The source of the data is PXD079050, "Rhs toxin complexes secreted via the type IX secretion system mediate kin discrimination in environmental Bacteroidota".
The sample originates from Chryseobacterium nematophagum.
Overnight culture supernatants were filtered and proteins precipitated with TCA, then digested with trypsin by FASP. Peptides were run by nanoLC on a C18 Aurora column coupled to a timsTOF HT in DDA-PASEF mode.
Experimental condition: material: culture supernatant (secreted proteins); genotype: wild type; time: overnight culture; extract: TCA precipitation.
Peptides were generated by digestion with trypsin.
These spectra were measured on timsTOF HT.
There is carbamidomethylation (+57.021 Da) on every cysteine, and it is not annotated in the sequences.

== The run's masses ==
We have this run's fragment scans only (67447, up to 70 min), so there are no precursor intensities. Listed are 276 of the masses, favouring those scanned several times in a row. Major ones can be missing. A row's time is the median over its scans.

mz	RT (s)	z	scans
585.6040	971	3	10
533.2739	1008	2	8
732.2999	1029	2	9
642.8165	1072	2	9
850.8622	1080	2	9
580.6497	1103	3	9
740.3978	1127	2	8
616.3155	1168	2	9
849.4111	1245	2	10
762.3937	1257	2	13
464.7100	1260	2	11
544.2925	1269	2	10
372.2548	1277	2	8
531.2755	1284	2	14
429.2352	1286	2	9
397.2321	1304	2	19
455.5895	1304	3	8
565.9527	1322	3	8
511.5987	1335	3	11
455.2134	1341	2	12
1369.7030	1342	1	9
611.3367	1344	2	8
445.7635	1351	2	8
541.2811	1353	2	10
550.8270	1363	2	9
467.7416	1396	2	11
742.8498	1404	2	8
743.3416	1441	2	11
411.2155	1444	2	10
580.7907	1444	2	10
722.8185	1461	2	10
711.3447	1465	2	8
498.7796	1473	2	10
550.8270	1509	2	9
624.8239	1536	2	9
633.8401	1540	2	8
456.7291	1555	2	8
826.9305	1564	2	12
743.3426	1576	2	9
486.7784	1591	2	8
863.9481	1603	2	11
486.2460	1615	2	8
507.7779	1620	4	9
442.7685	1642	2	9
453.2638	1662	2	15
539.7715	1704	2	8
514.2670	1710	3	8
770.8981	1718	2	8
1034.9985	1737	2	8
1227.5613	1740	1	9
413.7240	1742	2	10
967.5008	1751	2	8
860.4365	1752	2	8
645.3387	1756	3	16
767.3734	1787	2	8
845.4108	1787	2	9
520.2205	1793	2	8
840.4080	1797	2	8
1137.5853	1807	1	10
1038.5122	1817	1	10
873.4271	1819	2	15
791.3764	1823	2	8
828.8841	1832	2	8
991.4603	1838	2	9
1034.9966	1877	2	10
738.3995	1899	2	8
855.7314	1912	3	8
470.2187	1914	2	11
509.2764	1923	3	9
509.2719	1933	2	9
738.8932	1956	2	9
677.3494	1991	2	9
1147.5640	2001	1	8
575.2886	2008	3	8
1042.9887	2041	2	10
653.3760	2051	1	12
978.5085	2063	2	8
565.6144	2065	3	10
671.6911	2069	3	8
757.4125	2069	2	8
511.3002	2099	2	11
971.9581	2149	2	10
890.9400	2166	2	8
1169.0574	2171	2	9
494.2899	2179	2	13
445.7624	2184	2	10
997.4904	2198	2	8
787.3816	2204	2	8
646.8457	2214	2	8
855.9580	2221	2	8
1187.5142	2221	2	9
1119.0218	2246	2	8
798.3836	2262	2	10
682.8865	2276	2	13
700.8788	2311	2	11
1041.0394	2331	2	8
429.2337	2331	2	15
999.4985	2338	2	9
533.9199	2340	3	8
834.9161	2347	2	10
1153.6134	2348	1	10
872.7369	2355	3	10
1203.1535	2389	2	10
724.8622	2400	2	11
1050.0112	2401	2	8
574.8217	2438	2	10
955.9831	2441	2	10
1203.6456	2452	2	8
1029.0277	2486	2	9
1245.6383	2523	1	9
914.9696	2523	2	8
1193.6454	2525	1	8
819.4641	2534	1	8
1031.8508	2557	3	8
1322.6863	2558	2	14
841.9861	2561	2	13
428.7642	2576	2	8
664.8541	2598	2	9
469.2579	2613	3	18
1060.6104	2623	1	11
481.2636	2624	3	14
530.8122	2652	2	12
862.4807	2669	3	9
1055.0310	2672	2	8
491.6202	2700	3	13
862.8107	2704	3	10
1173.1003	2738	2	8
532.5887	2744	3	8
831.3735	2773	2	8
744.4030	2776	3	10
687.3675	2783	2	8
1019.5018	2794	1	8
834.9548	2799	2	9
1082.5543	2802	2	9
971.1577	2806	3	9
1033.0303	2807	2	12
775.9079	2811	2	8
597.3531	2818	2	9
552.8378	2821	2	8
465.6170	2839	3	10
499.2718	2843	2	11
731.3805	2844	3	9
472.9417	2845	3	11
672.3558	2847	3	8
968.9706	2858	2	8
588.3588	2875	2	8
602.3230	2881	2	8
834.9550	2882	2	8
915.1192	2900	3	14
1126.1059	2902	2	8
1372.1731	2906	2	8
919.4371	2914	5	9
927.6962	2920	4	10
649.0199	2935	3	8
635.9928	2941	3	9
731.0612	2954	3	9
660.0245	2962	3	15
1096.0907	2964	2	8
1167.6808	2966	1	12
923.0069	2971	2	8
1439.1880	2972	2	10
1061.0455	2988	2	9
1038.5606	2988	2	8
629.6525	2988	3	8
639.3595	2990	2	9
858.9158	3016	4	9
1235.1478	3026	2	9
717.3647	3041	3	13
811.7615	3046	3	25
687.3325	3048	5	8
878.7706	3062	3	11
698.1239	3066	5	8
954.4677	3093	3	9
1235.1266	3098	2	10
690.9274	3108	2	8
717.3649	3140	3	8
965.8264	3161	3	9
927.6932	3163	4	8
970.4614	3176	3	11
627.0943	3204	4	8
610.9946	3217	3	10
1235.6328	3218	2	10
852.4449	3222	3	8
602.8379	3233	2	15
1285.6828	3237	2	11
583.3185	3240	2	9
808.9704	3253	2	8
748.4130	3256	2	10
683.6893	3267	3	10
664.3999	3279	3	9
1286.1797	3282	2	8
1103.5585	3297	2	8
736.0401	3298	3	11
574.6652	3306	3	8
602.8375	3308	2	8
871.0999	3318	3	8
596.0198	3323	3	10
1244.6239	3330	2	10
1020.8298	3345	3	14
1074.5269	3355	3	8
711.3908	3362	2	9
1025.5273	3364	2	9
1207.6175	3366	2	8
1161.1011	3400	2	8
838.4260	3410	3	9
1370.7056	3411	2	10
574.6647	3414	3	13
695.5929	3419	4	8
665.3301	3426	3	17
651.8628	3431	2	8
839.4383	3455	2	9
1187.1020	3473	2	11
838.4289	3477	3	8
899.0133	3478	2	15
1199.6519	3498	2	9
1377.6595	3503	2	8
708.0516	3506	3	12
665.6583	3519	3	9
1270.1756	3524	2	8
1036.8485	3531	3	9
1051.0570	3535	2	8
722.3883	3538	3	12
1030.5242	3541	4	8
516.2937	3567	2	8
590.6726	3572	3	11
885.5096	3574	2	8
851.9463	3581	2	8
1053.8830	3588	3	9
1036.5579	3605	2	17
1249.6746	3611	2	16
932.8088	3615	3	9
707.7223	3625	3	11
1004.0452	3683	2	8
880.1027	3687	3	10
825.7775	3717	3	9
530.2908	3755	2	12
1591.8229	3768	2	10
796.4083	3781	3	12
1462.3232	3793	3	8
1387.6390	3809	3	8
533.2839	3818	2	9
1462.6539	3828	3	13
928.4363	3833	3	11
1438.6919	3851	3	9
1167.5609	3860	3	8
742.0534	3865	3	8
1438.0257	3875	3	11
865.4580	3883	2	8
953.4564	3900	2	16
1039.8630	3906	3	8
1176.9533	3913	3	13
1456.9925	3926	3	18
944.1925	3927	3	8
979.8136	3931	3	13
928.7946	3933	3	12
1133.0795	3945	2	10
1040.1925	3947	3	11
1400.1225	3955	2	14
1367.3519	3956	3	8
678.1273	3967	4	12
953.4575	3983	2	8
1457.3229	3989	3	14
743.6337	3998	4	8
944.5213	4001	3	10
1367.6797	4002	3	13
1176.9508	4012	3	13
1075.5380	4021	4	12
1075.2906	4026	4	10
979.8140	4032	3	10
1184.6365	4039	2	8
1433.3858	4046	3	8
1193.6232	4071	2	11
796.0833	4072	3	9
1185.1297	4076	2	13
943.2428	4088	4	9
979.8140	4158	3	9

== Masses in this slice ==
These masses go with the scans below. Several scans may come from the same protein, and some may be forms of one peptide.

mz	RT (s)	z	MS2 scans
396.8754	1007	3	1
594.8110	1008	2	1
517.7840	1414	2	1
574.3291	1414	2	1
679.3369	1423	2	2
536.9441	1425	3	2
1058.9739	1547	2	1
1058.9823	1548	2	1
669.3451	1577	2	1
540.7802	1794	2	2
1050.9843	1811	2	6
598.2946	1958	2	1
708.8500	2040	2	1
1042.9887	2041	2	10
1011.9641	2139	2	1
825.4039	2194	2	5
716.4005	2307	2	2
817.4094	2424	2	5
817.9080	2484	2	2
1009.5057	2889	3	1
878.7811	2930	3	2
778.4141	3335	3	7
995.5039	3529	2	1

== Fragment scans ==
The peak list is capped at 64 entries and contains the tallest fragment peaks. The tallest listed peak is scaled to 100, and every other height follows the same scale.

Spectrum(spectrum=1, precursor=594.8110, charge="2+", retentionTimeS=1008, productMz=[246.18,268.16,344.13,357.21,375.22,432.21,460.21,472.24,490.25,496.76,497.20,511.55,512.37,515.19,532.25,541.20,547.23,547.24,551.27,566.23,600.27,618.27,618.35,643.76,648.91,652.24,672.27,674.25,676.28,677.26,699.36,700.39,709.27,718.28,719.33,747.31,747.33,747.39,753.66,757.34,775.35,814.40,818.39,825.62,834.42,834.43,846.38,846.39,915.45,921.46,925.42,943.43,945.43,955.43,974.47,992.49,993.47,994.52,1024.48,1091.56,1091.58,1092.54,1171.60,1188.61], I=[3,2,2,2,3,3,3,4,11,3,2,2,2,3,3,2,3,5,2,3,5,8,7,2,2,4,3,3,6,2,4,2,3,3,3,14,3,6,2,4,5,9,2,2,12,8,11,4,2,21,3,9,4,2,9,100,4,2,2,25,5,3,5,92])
Match: PVASSEKDEVK, 99%
From: Lipoprotein (D1632_13195, A0A3M7L8L6)
Peak identities:
246.18  y2
375.22  y3
490.25  y4
618.35  y5
747.39  y6
834.42  y7
921.46  y8
992.49  y9
1091.56  y10
268.16  b3
699.36  b7
814.40  b8
943.43  b9
357.21  y3-18
472.24  y4-18
974.47  y9-18
925.42  b9-18
1024.48  b10-18
1188.61  p
432.21  int. SSEK

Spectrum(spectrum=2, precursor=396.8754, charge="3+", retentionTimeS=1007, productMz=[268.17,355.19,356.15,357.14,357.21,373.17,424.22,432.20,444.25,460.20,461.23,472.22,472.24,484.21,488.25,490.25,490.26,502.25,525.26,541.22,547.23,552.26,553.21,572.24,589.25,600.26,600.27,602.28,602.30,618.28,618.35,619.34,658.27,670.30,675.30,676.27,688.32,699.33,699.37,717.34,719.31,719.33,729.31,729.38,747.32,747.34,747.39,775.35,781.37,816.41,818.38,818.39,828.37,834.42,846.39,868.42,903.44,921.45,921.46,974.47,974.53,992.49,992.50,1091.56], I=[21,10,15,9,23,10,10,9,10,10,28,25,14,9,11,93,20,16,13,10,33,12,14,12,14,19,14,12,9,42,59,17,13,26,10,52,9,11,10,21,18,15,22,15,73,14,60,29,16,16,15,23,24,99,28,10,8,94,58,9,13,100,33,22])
Same neutral mass as scan 1, in a different charge state and at about the same time. Recurring here: scan 1's b7, y4, y5, y6, y7, y8, y9 and y10.
Match: PVASSEKDEVK, 99%
From: Lipoprotein (D1632_13195, A0A3M7L8L6)
Peak identities:
490.25  y4
618.35  y5
747.39  y6
834.42  y7
921.46  y8
461.23  y8^2
992.49  y9
1091.56  y10
268.17  b3
355.19  b4
699.37  b7
472.22  b9^2
357.21  y3-18
472.24  y4-18
729.38  y6-18
816.41  y7-18
903.44  y8-18
974.47  y9-18
424.22  b5-18
460.20  int. SEKD

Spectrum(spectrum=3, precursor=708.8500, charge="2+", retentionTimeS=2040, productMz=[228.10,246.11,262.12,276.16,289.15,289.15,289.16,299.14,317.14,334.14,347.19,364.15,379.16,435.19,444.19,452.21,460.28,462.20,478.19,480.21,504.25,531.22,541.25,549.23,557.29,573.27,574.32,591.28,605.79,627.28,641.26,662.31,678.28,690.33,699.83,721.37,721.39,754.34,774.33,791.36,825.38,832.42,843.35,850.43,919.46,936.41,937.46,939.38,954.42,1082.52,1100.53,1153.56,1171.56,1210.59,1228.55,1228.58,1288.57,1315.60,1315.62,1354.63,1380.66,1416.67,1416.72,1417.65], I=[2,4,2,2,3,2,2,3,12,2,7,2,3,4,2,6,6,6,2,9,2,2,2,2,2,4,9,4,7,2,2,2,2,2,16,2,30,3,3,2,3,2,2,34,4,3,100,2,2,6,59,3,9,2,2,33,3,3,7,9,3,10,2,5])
Match: TSGAYSEFNLAEK, 90%
From: Lipoprotein (D1632_13195, A0A3M7L8L6)
Peak identities:
276.16  y2
347.19  y3
460.28  y4
574.32  y5
721.39  y6
850.43  y7
937.46  y8
1100.53  y9
1171.56  y10
1228.58  y11
1315.62  y12
246.11  b3
317.14  b4
480.21  b5
843.35  b8
557.29  y5-17
832.42  y7-18
919.46  y8-18
1082.52  y9-18
1153.56  y10-18
1210.59  y11-18
605.79  y11-18^2
228.10  b3-18
299.14  b4-18
462.20  b5-18
549.23  b6-18
678.28  b7-18
939.38  b9-18
289.15  a4
452.21  a5
699.83  p-18^2
1416.67  p
262.12  int. FN
379.16  int. SGAY
478.19  int. SEFN
504.25  int. EFNL

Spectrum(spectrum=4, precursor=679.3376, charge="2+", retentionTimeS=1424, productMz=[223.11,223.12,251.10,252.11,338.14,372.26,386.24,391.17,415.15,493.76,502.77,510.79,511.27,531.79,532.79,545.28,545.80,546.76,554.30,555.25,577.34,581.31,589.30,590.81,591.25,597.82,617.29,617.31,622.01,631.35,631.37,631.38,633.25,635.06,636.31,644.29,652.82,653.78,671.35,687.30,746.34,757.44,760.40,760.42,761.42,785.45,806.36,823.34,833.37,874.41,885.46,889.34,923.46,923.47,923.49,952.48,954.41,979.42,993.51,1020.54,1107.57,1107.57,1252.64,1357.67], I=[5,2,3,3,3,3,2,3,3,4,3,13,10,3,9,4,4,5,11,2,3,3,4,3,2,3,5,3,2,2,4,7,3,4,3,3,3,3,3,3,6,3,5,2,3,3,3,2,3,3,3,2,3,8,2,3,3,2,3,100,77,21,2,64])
Match: SYSPYENIEKK, 99%
From: Proline-specific endopeptidase (D1632_13865, A0A3M7LB47)
Peak identities:
631.37  y5
760.42  y6
923.49  y7
1020.54  y8
1107.57  y9
251.10  b2
338.14  b3
954.41  b8
386.24  y3-18
545.28  y9-18^2
1252.64  y10-18
823.34  b7-18
223.11  a2
1357.67  p
617.29  int. PYENI
746.34  int. PYENIE

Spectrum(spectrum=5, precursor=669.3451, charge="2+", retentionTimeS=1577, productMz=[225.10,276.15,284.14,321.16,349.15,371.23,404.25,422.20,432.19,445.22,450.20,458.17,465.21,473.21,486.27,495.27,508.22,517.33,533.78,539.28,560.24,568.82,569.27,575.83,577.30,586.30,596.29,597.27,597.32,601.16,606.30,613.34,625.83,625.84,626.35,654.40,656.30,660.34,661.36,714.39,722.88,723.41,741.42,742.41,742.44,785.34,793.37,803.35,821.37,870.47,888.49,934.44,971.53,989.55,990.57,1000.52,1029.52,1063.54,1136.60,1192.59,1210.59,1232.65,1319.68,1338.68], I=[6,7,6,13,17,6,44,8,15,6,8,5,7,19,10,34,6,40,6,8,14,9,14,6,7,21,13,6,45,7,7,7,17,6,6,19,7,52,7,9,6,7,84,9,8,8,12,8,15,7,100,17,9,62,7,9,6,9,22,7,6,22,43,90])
Match: SGGFTFSHIKEK, 99%
From: Lipoprotein (D1632_13195, A0A3M7L8L6)
Peak identities:
404.25  y3
517.33  y4
654.40  y5
741.42  y6
888.49  y7
989.55  y8
495.27  y8^2
1136.60  y9
568.82  y9^2
597.32  y10^2
625.83  y11^2
349.15  b4
450.20  b5
597.27  b6
821.37  b8
934.44  b9
596.29  b11^2
723.41  y6-18
870.47  y7-18
971.53  y8-18
486.27  y8-18^2
1232.65  y11-18
432.19  b5-18
803.35  b8-18
321.16  a4
422.20  a5
569.27  a6
660.34  p-18^2
371.23  int. IKE

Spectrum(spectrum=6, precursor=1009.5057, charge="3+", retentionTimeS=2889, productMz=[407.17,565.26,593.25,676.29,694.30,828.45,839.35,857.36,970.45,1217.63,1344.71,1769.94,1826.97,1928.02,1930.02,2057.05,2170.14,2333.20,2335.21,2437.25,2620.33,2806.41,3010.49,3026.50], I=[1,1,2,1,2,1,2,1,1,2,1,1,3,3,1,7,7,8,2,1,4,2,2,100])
Match: YGWWTYIETGNPTIRPVASSEKDEVK, 90%
From: Lipoprotein (D1632_13195, A0A3M7L8L6)
Peak identities:
1344.71  y12
828.45  y15^2
1769.94  y16
1826.97  y17
1928.02  y18
2057.05  y19
2170.14  y20
2333.20  y21
1217.63  y22^2
2620.33  y23
2806.41  y24
407.17  b3
593.25  b4
694.30  b5
857.36  b6
970.45  b7
676.29  b5-18
839.35  b6-18
565.26  a4
3026.50  p

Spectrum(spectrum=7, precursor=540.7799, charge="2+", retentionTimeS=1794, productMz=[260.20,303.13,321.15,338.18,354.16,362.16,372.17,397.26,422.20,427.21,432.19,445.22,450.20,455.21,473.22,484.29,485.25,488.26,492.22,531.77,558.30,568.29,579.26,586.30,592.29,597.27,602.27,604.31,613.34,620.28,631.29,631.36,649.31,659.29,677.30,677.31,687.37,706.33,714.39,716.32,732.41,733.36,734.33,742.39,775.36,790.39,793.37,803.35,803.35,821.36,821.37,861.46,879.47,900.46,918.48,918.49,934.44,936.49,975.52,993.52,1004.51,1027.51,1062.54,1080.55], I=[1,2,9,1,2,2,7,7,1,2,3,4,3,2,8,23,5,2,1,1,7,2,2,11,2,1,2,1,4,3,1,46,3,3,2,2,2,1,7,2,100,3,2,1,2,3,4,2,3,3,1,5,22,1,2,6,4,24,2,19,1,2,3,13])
Relative to scan 5, the neutral mass is about 257.13 Da lighter. Shared peaks include scan 5's b5, b6, b8 and b9. Shifted by that mass: scan 5's y4 to 260.20 (y2 here), y5 to 397.26 (y3 here), y6 to 484.29 (y4 here), y7 to 631.36 (y5 here), y8 to 732.41 (y6 here).
Match: SGGFTFSHIK, 99%
From: Lipoprotein (D1632_13195, A0A3M7L8L6)
Peak identities:
260.20  y2
397.26  y3
484.29  y4
631.36  y5
732.41  y6
879.47  y7
936.49  y8
993.52  y9
450.20  b5
597.27  b6
821.36  b8
934.44  b9
613.34  y5-18
714.39  y6-18
861.46  y7-18
918.49  y8-18
975.52  y9-18
488.26  y9-18^2
432.19  b5-18
579.26  b6-18
803.35  b8-18
422.20  a5
793.37  a8
531.77  p-18^2
1080.55  p
338.18  int. SHI
354.16  int. FSH-18
372.17  int. FSH
473.22  int. TFSH
485.25  int. FSHI

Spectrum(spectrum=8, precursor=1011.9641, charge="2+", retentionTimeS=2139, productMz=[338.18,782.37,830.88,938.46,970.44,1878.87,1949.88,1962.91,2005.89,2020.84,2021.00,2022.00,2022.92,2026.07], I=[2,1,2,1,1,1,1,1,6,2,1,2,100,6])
Match: GSAFHNENIDGVTIN(+0.98)DYR, 85%; alternatively another sequence or form, 15%
From: Lipoprotein (D1632_13195, A0A3M7L8L6)
Peak identities:
338.18  y2
782.37  y6
938.46  y8
830.88  y14^2
1878.87  y16
970.44  b9
2022.92  p

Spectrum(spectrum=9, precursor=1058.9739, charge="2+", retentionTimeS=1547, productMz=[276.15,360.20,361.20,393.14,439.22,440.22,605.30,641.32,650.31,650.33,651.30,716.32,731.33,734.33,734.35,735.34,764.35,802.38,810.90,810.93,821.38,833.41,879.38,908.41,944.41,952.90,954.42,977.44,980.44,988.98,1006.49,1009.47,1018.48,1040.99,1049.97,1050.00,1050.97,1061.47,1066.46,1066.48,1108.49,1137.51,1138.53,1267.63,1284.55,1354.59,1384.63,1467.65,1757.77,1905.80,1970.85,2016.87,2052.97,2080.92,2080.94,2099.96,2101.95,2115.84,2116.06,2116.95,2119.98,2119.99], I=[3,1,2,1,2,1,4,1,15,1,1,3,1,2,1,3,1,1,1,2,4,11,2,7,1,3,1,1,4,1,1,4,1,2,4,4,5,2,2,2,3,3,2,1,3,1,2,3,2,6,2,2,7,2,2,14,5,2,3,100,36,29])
Match: VIM(+15.99)SGTEVM(+15.99)AGTSGNPNYEK, 99%
From: Lipoprotein (D1632_13195, A0A3M7L8L6)
Peak identities:
276.15  y2
439.22  y3
650.31  y5
764.35  y6
821.38  y7
908.41  y8
1009.47  y9
1066.48  y10
1137.51  y11
1284.55  y12
1757.77  y17
879.38  y17^2
952.90  y18^2
360.20  b3
605.30  b6
734.33  b7
833.41  b8
980.44  b9
1108.49  b11
1467.65  b15
1970.85  b19
944.41  y18-17^2
716.32  b7-18
1049.97  p-18^2
2116.95  p
393.14  int. M(+15.99)SGT

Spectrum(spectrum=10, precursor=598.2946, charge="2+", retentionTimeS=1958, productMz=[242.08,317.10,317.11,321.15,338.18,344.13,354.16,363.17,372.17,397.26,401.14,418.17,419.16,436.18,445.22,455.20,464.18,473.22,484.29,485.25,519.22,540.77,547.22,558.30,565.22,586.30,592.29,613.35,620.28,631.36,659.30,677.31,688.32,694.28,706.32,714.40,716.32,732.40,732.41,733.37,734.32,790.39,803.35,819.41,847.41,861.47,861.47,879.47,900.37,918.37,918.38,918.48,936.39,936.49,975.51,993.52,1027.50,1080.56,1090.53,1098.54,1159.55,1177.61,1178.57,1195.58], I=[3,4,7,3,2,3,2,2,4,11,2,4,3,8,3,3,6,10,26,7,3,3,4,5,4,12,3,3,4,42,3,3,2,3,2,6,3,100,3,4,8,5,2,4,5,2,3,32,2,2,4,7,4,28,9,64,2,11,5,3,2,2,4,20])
Against scan 7, the neutral mass is about 115.03 Da heavier. Shared peaks include scan 7's y3, y4, y5, y6, y7, y8 and y9. Moved by the same mass: that scan's b5 to 565.22 (b6 here), b8 to 936.39 (b9 here).
Match: DSGGFTFSHIK, 99%
From: Lipoprotein (D1632_13195, A0A3M7L8L6)
Peak identities:
397.26  y3
484.29  y4
631.36  y5
732.40  y6
879.47  y7
936.49  y8
993.52  y9
1080.56  y10
540.77  y10^2
317.11  b4
464.18  b5
565.22  b6
936.39  b9
613.35  y5-18
714.40  y6-18
861.47  y7-18
918.48  y8-18
975.51  y9-18
242.08  b3-18
547.22  b6-18
694.28  b7-18
918.38  b9-18
436.18  a5
1195.58  p
354.16  int. FSH-18
363.17  int. GGFT
372.17  int. FSH
473.22  int. TFSH
485.25  int. FSHI

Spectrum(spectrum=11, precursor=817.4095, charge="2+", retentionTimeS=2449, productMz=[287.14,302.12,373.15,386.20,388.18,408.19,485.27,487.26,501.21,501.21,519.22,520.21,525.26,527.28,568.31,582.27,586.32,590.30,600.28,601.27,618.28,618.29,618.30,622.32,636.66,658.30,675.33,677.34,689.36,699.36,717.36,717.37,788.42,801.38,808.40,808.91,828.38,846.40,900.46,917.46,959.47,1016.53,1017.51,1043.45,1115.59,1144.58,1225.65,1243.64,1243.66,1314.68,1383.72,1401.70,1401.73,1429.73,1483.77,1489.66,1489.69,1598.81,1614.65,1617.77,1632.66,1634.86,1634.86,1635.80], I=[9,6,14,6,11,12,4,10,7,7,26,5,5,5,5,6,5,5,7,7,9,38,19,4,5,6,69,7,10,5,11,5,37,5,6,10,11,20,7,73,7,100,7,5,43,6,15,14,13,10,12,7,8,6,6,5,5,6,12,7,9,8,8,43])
Match: MTSAQVVELGLNDEK, 99%
From: Lipoprotein (D1632_13195, A0A3M7L8L6)
Peak identities:
618.30  y5
675.33  y6
788.42  y7
917.46  y8
1115.59  y10
1243.66  y11
622.32  y11^2
1314.68  y12
1401.73  y13
519.22  b5
618.29  b6
717.36  b7
846.40  b8
1016.53  b10
1243.64  b12
658.30  y6-17
386.20  y7-17^2
1383.72  y13-18
302.12  b3-18
373.15  b4-18
501.21  b5-18
600.28  b6-18
601.27  b6-17
699.36  b7-18
828.38  b8-18
1225.65  b12-18
590.30  a6
689.36  a7
808.40  p-18^2
808.91  p-17^2
287.14  int. SAQ
388.18  int. TSAQ

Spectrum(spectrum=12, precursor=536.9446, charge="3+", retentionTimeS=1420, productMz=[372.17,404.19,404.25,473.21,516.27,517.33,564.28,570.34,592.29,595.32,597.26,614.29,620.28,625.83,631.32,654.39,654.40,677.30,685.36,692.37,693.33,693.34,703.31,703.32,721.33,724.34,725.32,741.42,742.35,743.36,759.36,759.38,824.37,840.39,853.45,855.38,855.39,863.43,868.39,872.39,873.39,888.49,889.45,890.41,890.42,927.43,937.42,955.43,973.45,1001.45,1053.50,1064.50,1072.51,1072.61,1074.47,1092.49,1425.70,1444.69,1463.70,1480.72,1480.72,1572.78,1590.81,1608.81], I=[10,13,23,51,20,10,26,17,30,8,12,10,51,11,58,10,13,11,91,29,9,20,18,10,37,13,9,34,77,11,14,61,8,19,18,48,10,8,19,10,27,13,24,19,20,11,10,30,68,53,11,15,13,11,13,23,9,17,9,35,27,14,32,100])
Against scan 5, this peptide measures about 271.14 Da heavier. The peaks in common include scan 5's y3, y4, y5, y6, y7 and y11^2. Moved by the same mass: scan 5's b4 to 620.28 (b6 here), b5 to 721.33 (b7 here), b6 to 868.39 (b8 here), b8 to 1092.49 (b10 here).
Match: RDSGGFTFSHIKEK, 99%
From: Lipoprotein (D1632_13195, A0A3M7L8L6)
Peak identities:
404.25  y3
517.33  y4
654.39  y5
741.42  y6
888.49  y7
625.83  y11^2
473.21  b5
620.28  b6
721.33  b7
868.39  b8
955.43  b9
1092.49  b10
703.32  b7-18
937.42  b9-18
1074.47  b10-18
1444.69  b13-18
592.29  a6
693.33  a7
840.39  a8
927.43  a9
1608.81  p
372.17  int. FSH

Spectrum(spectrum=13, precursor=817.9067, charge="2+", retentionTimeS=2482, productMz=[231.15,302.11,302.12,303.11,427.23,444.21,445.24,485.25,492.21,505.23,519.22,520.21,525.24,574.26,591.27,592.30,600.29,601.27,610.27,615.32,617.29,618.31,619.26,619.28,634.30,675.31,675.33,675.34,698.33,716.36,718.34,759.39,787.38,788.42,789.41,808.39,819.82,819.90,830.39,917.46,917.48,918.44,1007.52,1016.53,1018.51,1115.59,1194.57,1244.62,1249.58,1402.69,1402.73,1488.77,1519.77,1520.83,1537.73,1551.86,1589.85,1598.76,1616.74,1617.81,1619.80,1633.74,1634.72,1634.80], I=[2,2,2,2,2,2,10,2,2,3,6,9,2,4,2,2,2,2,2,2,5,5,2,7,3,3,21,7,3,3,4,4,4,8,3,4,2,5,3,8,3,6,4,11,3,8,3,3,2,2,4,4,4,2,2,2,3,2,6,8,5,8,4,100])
Relative to scan 11, the neutral mass is about 0.99 Da heavier. Recurring here: that scan's y5, y6, y7, y8 and y10. Shifted by that mass: that scan's b5 to 520.21, b6 to 619.28, b7 to 718.34, b12 to 1244.62.
Match: MTSAQ(+0.98)VVELGLNDEK, 98%
From: Lipoprotein (D1632_13195, A0A3M7L8L6)
Peak identities:
505.23  y4
618.31  y5
675.33  y6
788.42  y7
917.46  y8
1016.53  y9
1115.59  y10
1402.69  y13
520.21  b5
619.28  b6
718.34  b7
1244.62  b12
600.29  y5-18
302.12  b3-18
601.27  b6-18
492.21  a5
1634.80  p

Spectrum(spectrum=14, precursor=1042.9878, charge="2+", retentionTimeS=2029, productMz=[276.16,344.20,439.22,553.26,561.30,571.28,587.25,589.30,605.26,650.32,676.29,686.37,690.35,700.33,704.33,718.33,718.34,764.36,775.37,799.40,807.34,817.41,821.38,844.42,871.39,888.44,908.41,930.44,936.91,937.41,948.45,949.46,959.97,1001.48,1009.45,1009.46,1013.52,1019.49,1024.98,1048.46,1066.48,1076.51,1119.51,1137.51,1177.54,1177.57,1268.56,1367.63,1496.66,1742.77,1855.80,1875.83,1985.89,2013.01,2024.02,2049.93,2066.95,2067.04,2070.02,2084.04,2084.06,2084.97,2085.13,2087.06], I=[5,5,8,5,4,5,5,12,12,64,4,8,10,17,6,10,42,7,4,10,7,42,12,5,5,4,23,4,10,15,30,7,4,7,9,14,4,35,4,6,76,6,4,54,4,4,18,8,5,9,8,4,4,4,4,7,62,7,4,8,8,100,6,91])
Against scan 9, the neutral mass is about 31.97 Da lighter. Shared peaks include scan 9's y3, y5, y6, y7, y8, y9, y10 and y11. Shifted by that mass, divided by the ion's charge: scan 9's b9 to 948.45, b11 to 1076.51, y18^2 to 936.91.
Match: VIMSGTEVMAGTSGNPNYEK, 99%
From: Lipoprotein (D1632_13195, A0A3M7L8L6)
Peak identities:
276.16  y2
439.22  y3
553.26  y4
650.32  y5
764.36  y6
821.38  y7
908.41  y8
1009.46  y9
1066.48  y10
1137.51  y11
1268.56  y12
1367.63  y13
1496.66  y14
871.39  y17^2
936.91  y18^2
1985.89  y19
344.20  b3
589.30  b6
718.34  b7
817.41  b8
948.45  b9
1019.49  b10
1076.51  b11
1177.57  b12
1048.46  y10-18
1119.51  y11-18
1855.80  y18-17
571.28  b6-18
700.33  b7-18
799.40  b8-18
930.44  b9-18
1001.48  b10-18
561.30  a6
690.35  a7
2084.97  p
937.41  y18^2 13C

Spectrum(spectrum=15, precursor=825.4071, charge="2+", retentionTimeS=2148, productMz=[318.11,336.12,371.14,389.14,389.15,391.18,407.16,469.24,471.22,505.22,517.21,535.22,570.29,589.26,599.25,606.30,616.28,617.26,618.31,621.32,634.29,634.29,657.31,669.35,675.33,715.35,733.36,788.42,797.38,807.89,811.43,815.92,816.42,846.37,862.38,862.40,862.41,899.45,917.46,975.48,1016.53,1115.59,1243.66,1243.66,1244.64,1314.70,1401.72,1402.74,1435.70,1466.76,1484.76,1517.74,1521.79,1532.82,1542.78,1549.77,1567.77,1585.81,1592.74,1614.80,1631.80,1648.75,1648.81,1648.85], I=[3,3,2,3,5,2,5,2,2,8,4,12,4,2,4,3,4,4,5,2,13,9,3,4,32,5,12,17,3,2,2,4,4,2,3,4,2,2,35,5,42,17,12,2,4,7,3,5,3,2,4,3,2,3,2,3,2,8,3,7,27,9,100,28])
Relative to scan 11, this peptide measures about 16.00 Da heavier. Shared peaks include that scan's y5, y6, y7, y8, y10, y11, y12 and y13. Shifted by that mass: that scan's b5 to 535.22, b6 to 634.29, b7 to 733.36, b8 to 862.40.
Match: M(+15.99)TSAQVVELGLNDEK, 99%
From: Lipoprotein (D1632_13195, A0A3M7L8L6)
Peak identities:
391.18  y3
505.22  y4
618.31  y5
675.33  y6
788.42  y7
917.46  y8
1016.53  y9
1115.59  y10
1243.66  y11
1314.70  y12
1401.72  y13
336.12  b3
407.16  b4
535.22  b5
634.29  b6
733.36  b7
862.40  b8
975.48  b9
899.45  y8-18
1484.76  y14-18
318.11  b3-18
389.15  b4-18
471.22  b5-64
517.21  b5-18
570.29  b6-64
616.28  b6-18
617.26  b6-17
669.35  b7-64
715.35  b7-18
606.30  a6
1402.74  y13 13C

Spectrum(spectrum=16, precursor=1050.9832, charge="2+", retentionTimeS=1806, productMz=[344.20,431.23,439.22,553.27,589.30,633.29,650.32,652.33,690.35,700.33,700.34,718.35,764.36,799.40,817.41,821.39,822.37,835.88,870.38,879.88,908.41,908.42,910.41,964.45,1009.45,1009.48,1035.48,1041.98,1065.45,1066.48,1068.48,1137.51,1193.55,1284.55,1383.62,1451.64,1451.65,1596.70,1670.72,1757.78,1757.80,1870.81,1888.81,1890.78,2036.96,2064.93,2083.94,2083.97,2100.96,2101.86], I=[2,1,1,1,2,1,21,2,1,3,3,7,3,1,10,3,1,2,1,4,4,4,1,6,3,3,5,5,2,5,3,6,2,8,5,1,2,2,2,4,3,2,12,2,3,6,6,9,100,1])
Compared with scan 9, this peptide measures about 15.98 Da lighter. Recurring here: that scan's y6, y7, y8, y9, y10, y11, y12 and y17. Moved by the same mass: that scan's b7 to 718.35, b8 to 817.41, b9 to 964.45, b15 to 1451.65.
Match: VIMSGTEVM(+15.99)AGTSGNPNYEK, 99%
From: Lipoprotein (D1632_13195, A0A3M7L8L6)
Peak identities:
439.22  y3
553.27  y4
650.32  y5
764.36  y6
821.39  y7
908.41  y8
1009.45  y9
1066.48  y10
1137.51  y11
1284.55  y12
1383.62  y13
1670.72  y16
835.88  y16^2
1757.78  y17
1888.81  y18
344.20  b3
431.23  b4
589.30  b6
718.35  b7
817.41  b8
964.45  b9
1035.48  b10
1193.55  b12
1451.65  b15
633.29  y5-17
1596.70  y15-17
870.38  y17-18^2
1870.81  y18-18
700.33  b7-18
799.40  b8-18
690.35  a7
1041.98  p-18^2
2100.96  p

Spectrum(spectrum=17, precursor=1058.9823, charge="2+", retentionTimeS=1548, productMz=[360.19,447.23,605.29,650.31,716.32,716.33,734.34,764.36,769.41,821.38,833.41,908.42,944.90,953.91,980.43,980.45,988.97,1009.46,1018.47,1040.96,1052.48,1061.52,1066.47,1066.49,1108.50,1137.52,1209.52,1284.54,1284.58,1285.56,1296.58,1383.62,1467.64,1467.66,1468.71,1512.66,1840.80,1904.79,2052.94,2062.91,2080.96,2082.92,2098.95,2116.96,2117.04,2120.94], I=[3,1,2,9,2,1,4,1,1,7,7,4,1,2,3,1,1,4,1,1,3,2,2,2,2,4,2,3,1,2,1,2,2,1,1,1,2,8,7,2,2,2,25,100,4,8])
The same precursor as scan 9 and at about the same time. The peaks in common include that scan's y5, y6, y7, y8, y9, y10, y11 and y12.
Match: VIM(+15.99)SGTEVM(+15.99)AGTSGNPNYEK, 99%
From: Lipoprotein (D1632_13195, A0A3M7L8L6)
Peak identities:
650.31  y5
764.36  y6
821.38  y7
908.42  y8
1009.46  y9
1066.47  y10
1137.52  y11
1284.54  y12
1383.62  y13
1512.66  y14
1904.79  y18
360.19  b3
447.23  b4
605.29  b6
734.34  b7
833.41  b8
980.45  b9
1108.50  b11
1296.58  b13
1467.64  b15
1840.80  y18-64
716.33  b7-18
769.41  b8-64
2116.96  p

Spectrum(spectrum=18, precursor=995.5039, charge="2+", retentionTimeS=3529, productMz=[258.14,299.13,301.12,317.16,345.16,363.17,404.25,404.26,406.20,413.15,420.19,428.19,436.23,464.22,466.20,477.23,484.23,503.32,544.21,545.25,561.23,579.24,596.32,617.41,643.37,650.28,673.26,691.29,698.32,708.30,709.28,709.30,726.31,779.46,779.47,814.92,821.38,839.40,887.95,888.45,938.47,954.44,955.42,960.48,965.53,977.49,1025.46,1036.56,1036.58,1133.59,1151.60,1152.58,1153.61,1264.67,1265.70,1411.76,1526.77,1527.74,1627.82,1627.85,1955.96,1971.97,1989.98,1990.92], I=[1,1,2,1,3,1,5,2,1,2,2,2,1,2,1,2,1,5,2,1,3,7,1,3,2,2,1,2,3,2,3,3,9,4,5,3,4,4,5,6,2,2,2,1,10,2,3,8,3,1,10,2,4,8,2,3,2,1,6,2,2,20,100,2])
Match: NTFTDFIDAGEYLVKEK, 99%
From: Proline-specific endopeptidase (D1632_13865, A0A3M7LB47)
Peak identities:
404.25  y3
503.32  y4
779.47  y6
965.53  y8
1036.56  y9
1151.60  y10
1264.67  y11
1411.76  y12
1526.77  y13
1627.82  y14
887.95  y15^2
938.47  y16^2
363.17  b3
464.22  b4
579.24  b5
726.31  b6
839.40  b7
954.44  b8
1025.46  b9
258.14  y2-18
1133.59  y10-18
345.16  b3-18
561.23  b5-18
708.30  b6-18
709.28  b6-17
821.38  b7-18
698.32  a6
1989.98  p
406.20  int. EYL
477.23  int. TDFI
888.45  y15^2 13C

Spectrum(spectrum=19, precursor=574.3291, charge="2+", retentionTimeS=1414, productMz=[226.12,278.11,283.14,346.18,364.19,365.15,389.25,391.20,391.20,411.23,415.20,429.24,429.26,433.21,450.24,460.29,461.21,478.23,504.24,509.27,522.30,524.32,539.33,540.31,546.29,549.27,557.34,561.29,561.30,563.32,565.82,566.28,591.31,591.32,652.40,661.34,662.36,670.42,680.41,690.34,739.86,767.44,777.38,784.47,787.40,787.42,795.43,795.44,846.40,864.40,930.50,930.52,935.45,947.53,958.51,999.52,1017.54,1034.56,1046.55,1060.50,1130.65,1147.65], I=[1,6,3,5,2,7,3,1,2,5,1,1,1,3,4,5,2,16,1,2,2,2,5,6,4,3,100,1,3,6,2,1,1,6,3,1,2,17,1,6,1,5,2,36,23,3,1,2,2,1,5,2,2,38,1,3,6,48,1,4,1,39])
Match: ISYNIPANKK, 99%
From: Lipoprotein (D1632_13195, A0A3M7L8L6)
Peak identities:
389.25  y3
460.29  y4
557.34  y5
670.42  y6
784.47  y7
947.53  y8
1034.56  y9
364.19  b3
478.23  b4
591.31  b5
540.31  y5-17
767.44  y7-17
930.50  y8-17
1017.54  y9-17
509.27  y9-17^2
346.18  b3-18
450.24  a4
563.32  a5
565.82  p-17^2
1147.65  p
278.11  int. YN
283.14  int. PAN
365.15  int. SYN
411.23  int. PANK
Looks chimeric with: KDFSAIDSAPEEKER/3 at m/z 574.62, with b3 391.20, b5 549.27, y4 561.30, y5 690.34, b7 777.38, y6 787.40, b9 935.45

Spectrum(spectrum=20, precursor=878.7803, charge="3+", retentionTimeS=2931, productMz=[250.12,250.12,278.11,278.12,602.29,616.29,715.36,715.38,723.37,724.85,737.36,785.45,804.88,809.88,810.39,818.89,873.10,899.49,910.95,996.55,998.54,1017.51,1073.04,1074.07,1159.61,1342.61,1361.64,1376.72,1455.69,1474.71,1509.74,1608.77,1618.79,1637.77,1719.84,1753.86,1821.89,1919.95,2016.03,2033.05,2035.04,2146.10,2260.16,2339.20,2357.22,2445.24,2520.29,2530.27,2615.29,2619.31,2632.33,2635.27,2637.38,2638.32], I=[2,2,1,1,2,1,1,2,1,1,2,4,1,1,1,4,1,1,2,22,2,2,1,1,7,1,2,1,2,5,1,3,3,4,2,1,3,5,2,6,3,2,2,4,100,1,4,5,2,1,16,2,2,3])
Match: NYPNLLVTTGLHDSQVQYFEPAK, 90%
From: Proline-specific endopeptidase (D1632_13865, A0A3M7LB47)
Peak identities:
724.85  y12^2
1618.79  y14
1719.84  y15
910.95  y16^2
1919.95  y17
2033.05  y18
2146.10  y19
2260.16  y20
2357.22  y21
2520.29  y22
278.12  b2
602.29  b5
715.38  b6
737.36  y6-17
2339.20  y21-18
250.12  a2
873.10  p-17^3

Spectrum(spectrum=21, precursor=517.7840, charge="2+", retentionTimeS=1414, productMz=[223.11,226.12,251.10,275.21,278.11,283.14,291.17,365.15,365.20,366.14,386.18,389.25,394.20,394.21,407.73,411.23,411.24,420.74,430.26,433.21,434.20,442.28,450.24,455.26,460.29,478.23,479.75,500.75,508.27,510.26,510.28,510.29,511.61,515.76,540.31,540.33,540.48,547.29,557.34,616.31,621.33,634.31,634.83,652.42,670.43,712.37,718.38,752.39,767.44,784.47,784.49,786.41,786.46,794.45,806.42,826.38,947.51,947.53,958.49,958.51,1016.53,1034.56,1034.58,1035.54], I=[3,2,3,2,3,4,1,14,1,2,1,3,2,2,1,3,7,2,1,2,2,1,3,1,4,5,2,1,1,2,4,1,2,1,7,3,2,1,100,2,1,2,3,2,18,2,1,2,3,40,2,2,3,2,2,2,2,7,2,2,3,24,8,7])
Compared with scan 19, this peptide measures about 113.09 Da lighter. Shared peaks include scan 19's y3, y4, y5, y6, y7 and y8. Shifted by that mass: that scan's b3 to 251.10 (b2 here), b4 to 365.15 (b3 here), b5 to 478.23 (b4 here).
Match: SYNIPANKK, 99%
From: Lipoprotein (D1632_13195, A0A3M7L8L6)
Peak identities:
275.21  y2
389.25  y3
460.29  y4
557.34  y5
670.43  y6
784.47  y7
947.53  y8
251.10  b2
365.15  b3
478.23  b4
540.31  y5-17
767.44  y7-17
223.11  a2
450.24  a4
1034.56  p
278.11  int. YN
283.14  int. PAN
411.24  int. PANK

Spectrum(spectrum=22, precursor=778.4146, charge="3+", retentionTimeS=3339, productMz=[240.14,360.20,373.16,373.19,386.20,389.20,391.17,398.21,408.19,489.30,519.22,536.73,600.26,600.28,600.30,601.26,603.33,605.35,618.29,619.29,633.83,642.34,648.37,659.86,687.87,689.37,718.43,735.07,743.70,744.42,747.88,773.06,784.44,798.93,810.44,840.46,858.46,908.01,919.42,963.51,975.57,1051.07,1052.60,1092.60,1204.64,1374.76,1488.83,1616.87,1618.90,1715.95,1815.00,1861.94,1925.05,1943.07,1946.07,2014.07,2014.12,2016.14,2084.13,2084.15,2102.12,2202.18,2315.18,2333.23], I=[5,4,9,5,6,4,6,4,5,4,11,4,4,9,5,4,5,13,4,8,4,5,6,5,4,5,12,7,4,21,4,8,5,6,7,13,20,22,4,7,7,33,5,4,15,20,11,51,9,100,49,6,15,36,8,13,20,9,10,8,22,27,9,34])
Compared with scan 11, this peptide measures about 699.42 Da heavier. The peaks in common include that scan's b5 and b6. Moved by the same mass: that scan's y6 to 1374.76 (y12 here), y8 to 1616.87 (y14 here), y10 to 1815.00 (y16 here), y11 to 1943.07 (y17 here), y12 to 2014.12 (y18 here).
Match: MTSAQVVELGLNDEKIMSLVR, 99%
From: Lipoprotein (D1632_13195, A0A3M7L8L6)
Peak identities:
605.35  y5
718.43  y6
975.57  y8
1204.64  y10
1374.76  y12
687.87  y12^2
744.42  y13^2
1616.87  y14
1715.95  y15
858.46  y15^2
1815.00  y16
908.01  y16^2
1943.07  y17
2014.12  y18
1051.07  y19^2
2202.18  y20
391.17  b4
519.22  b5
618.29  b6
1925.05  y17-18
963.51  y17-17^2
2084.13  y19-17
1092.60  y20-18^2
373.16  b4-18
600.28  b6-18
601.26  b6-17
2333.23  p

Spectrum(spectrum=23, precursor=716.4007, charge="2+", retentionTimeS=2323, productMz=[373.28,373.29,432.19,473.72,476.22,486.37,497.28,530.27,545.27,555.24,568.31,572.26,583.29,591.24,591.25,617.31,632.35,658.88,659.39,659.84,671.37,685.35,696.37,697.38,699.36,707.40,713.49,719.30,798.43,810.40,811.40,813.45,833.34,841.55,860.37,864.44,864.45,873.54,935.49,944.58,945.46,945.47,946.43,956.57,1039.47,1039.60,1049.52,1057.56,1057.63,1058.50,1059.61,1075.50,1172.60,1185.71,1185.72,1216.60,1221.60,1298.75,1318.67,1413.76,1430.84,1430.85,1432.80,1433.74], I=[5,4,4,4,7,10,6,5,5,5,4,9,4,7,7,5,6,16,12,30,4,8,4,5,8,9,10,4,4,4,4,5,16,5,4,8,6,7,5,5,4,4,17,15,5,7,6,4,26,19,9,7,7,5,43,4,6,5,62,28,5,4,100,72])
Match: DMKTDQNIILLK, 99%
From: Proline-specific endopeptidase (D1632_13865, A0A3M7LB47)
Peak identities:
373.28  y3
486.37  y4
713.49  y6
841.55  y7
956.57  y8
1057.63  y9
1185.72  y10
658.88  y11^2
476.22  b4
591.25  b5
719.30  b6
833.34  b7
946.43  b8
473.72  b8^2
530.27  b9^2
1172.60  b10
1039.60  y9-18
1298.75  y11-18
707.40  p-18^2

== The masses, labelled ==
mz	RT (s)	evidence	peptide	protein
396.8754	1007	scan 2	PVASSEKDEVK	Lipoprotein (A0A3M7L8L6)
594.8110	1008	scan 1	PVASSEKDEVK	Lipoprotein (A0A3M7L8L6)
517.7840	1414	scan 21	SYNIPANKK	Lipoprotein (A0A3M7L8L6)
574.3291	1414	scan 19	ISYNIPANKK	Lipoprotein (A0A3M7L8L6)
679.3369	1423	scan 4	SYSPYENIEKK	Proline-specific endopeptidase (A0A3M7LB47)
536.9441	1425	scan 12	RDSGGFTFSHIKEK	Lipoprotein (A0A3M7L8L6)
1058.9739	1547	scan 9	VIM(+15.99)SGTEVM(+15.99)AGTSGNPNYEK	Lipoprotein (A0A3M7L8L6)
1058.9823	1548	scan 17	VIM(+15.99)SGTEVM(+15.99)AGTSGNPNYEK	Lipoprotein (A0A3M7L8L6)
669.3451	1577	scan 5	SGGFTFSHIKEK	Lipoprotein (A0A3M7L8L6)
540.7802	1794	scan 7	SGGFTFSHIK	Lipoprotein (A0A3M7L8L6)
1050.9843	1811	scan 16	VIMSGTEVM(+15.99)AGTSGNPNYEK	Lipoprotein (A0A3M7L8L6)
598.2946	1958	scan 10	DSGGFTFSHIK	Lipoprotein (A0A3M7L8L6)
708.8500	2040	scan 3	TSGAYSEFNLAEK	Lipoprotein (A0A3M7L8L6)
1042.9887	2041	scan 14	VIMSGTEVMAGTSGNPNYEK	Lipoprotein (A0A3M7L8L6)
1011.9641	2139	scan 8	GSAFHNENIDGVTIN(+0.98)DYR	Lipoprotein (A0A3M7L8L6)
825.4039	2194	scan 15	M(+15.99)TSAQVVELGLNDEK	Lipoprotein (A0A3M7L8L6)
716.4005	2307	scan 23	DMKTDQNIILLK	Proline-specific endopeptidase (A0A3M7LB47)
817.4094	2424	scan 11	MTSAQVVELGLNDEK	Lipoprotein (A0A3M7L8L6)
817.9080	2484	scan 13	MTSAQ(+0.98)VVELGLNDEK	Lipoprotein (A0A3M7L8L6)
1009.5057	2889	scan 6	YGWWTYIETGNPTIRPVASSEKDEVK	Lipoprotein (A0A3M7L8L6)
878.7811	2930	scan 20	NYPNLLVTTGLHDSQVQYFEPAK	Proline-specific endopeptidase (A0A3M7LB47)
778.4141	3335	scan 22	MTSAQVVELGLNDEKIMSLVR	Lipoprotein (A0A3M7L8L6)
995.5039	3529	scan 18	NTFTDFIDAGEYLVKEK	Proline-specific endopeptidase (A0A3M7LB47)

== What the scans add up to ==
- Scans 1, 2, 3, 5, 6, 7, 8, 9, 10, 11, 12, 13, 14, 15, 16, 17, 19, 21 and 22: 13 peptides of Lipoprotein (D1632_13195, A0A3M7L8L6). These scans cover residues 73-184 and 243-252 of its 344 residues.
- Scans 4, 18, 20 and 23: 4 peptides of Proline-specific endopeptidase (D1632_13865, A0A3M7LB47). These scans cover residues 531-547, 622-655 and 662-673 of its 708 residues.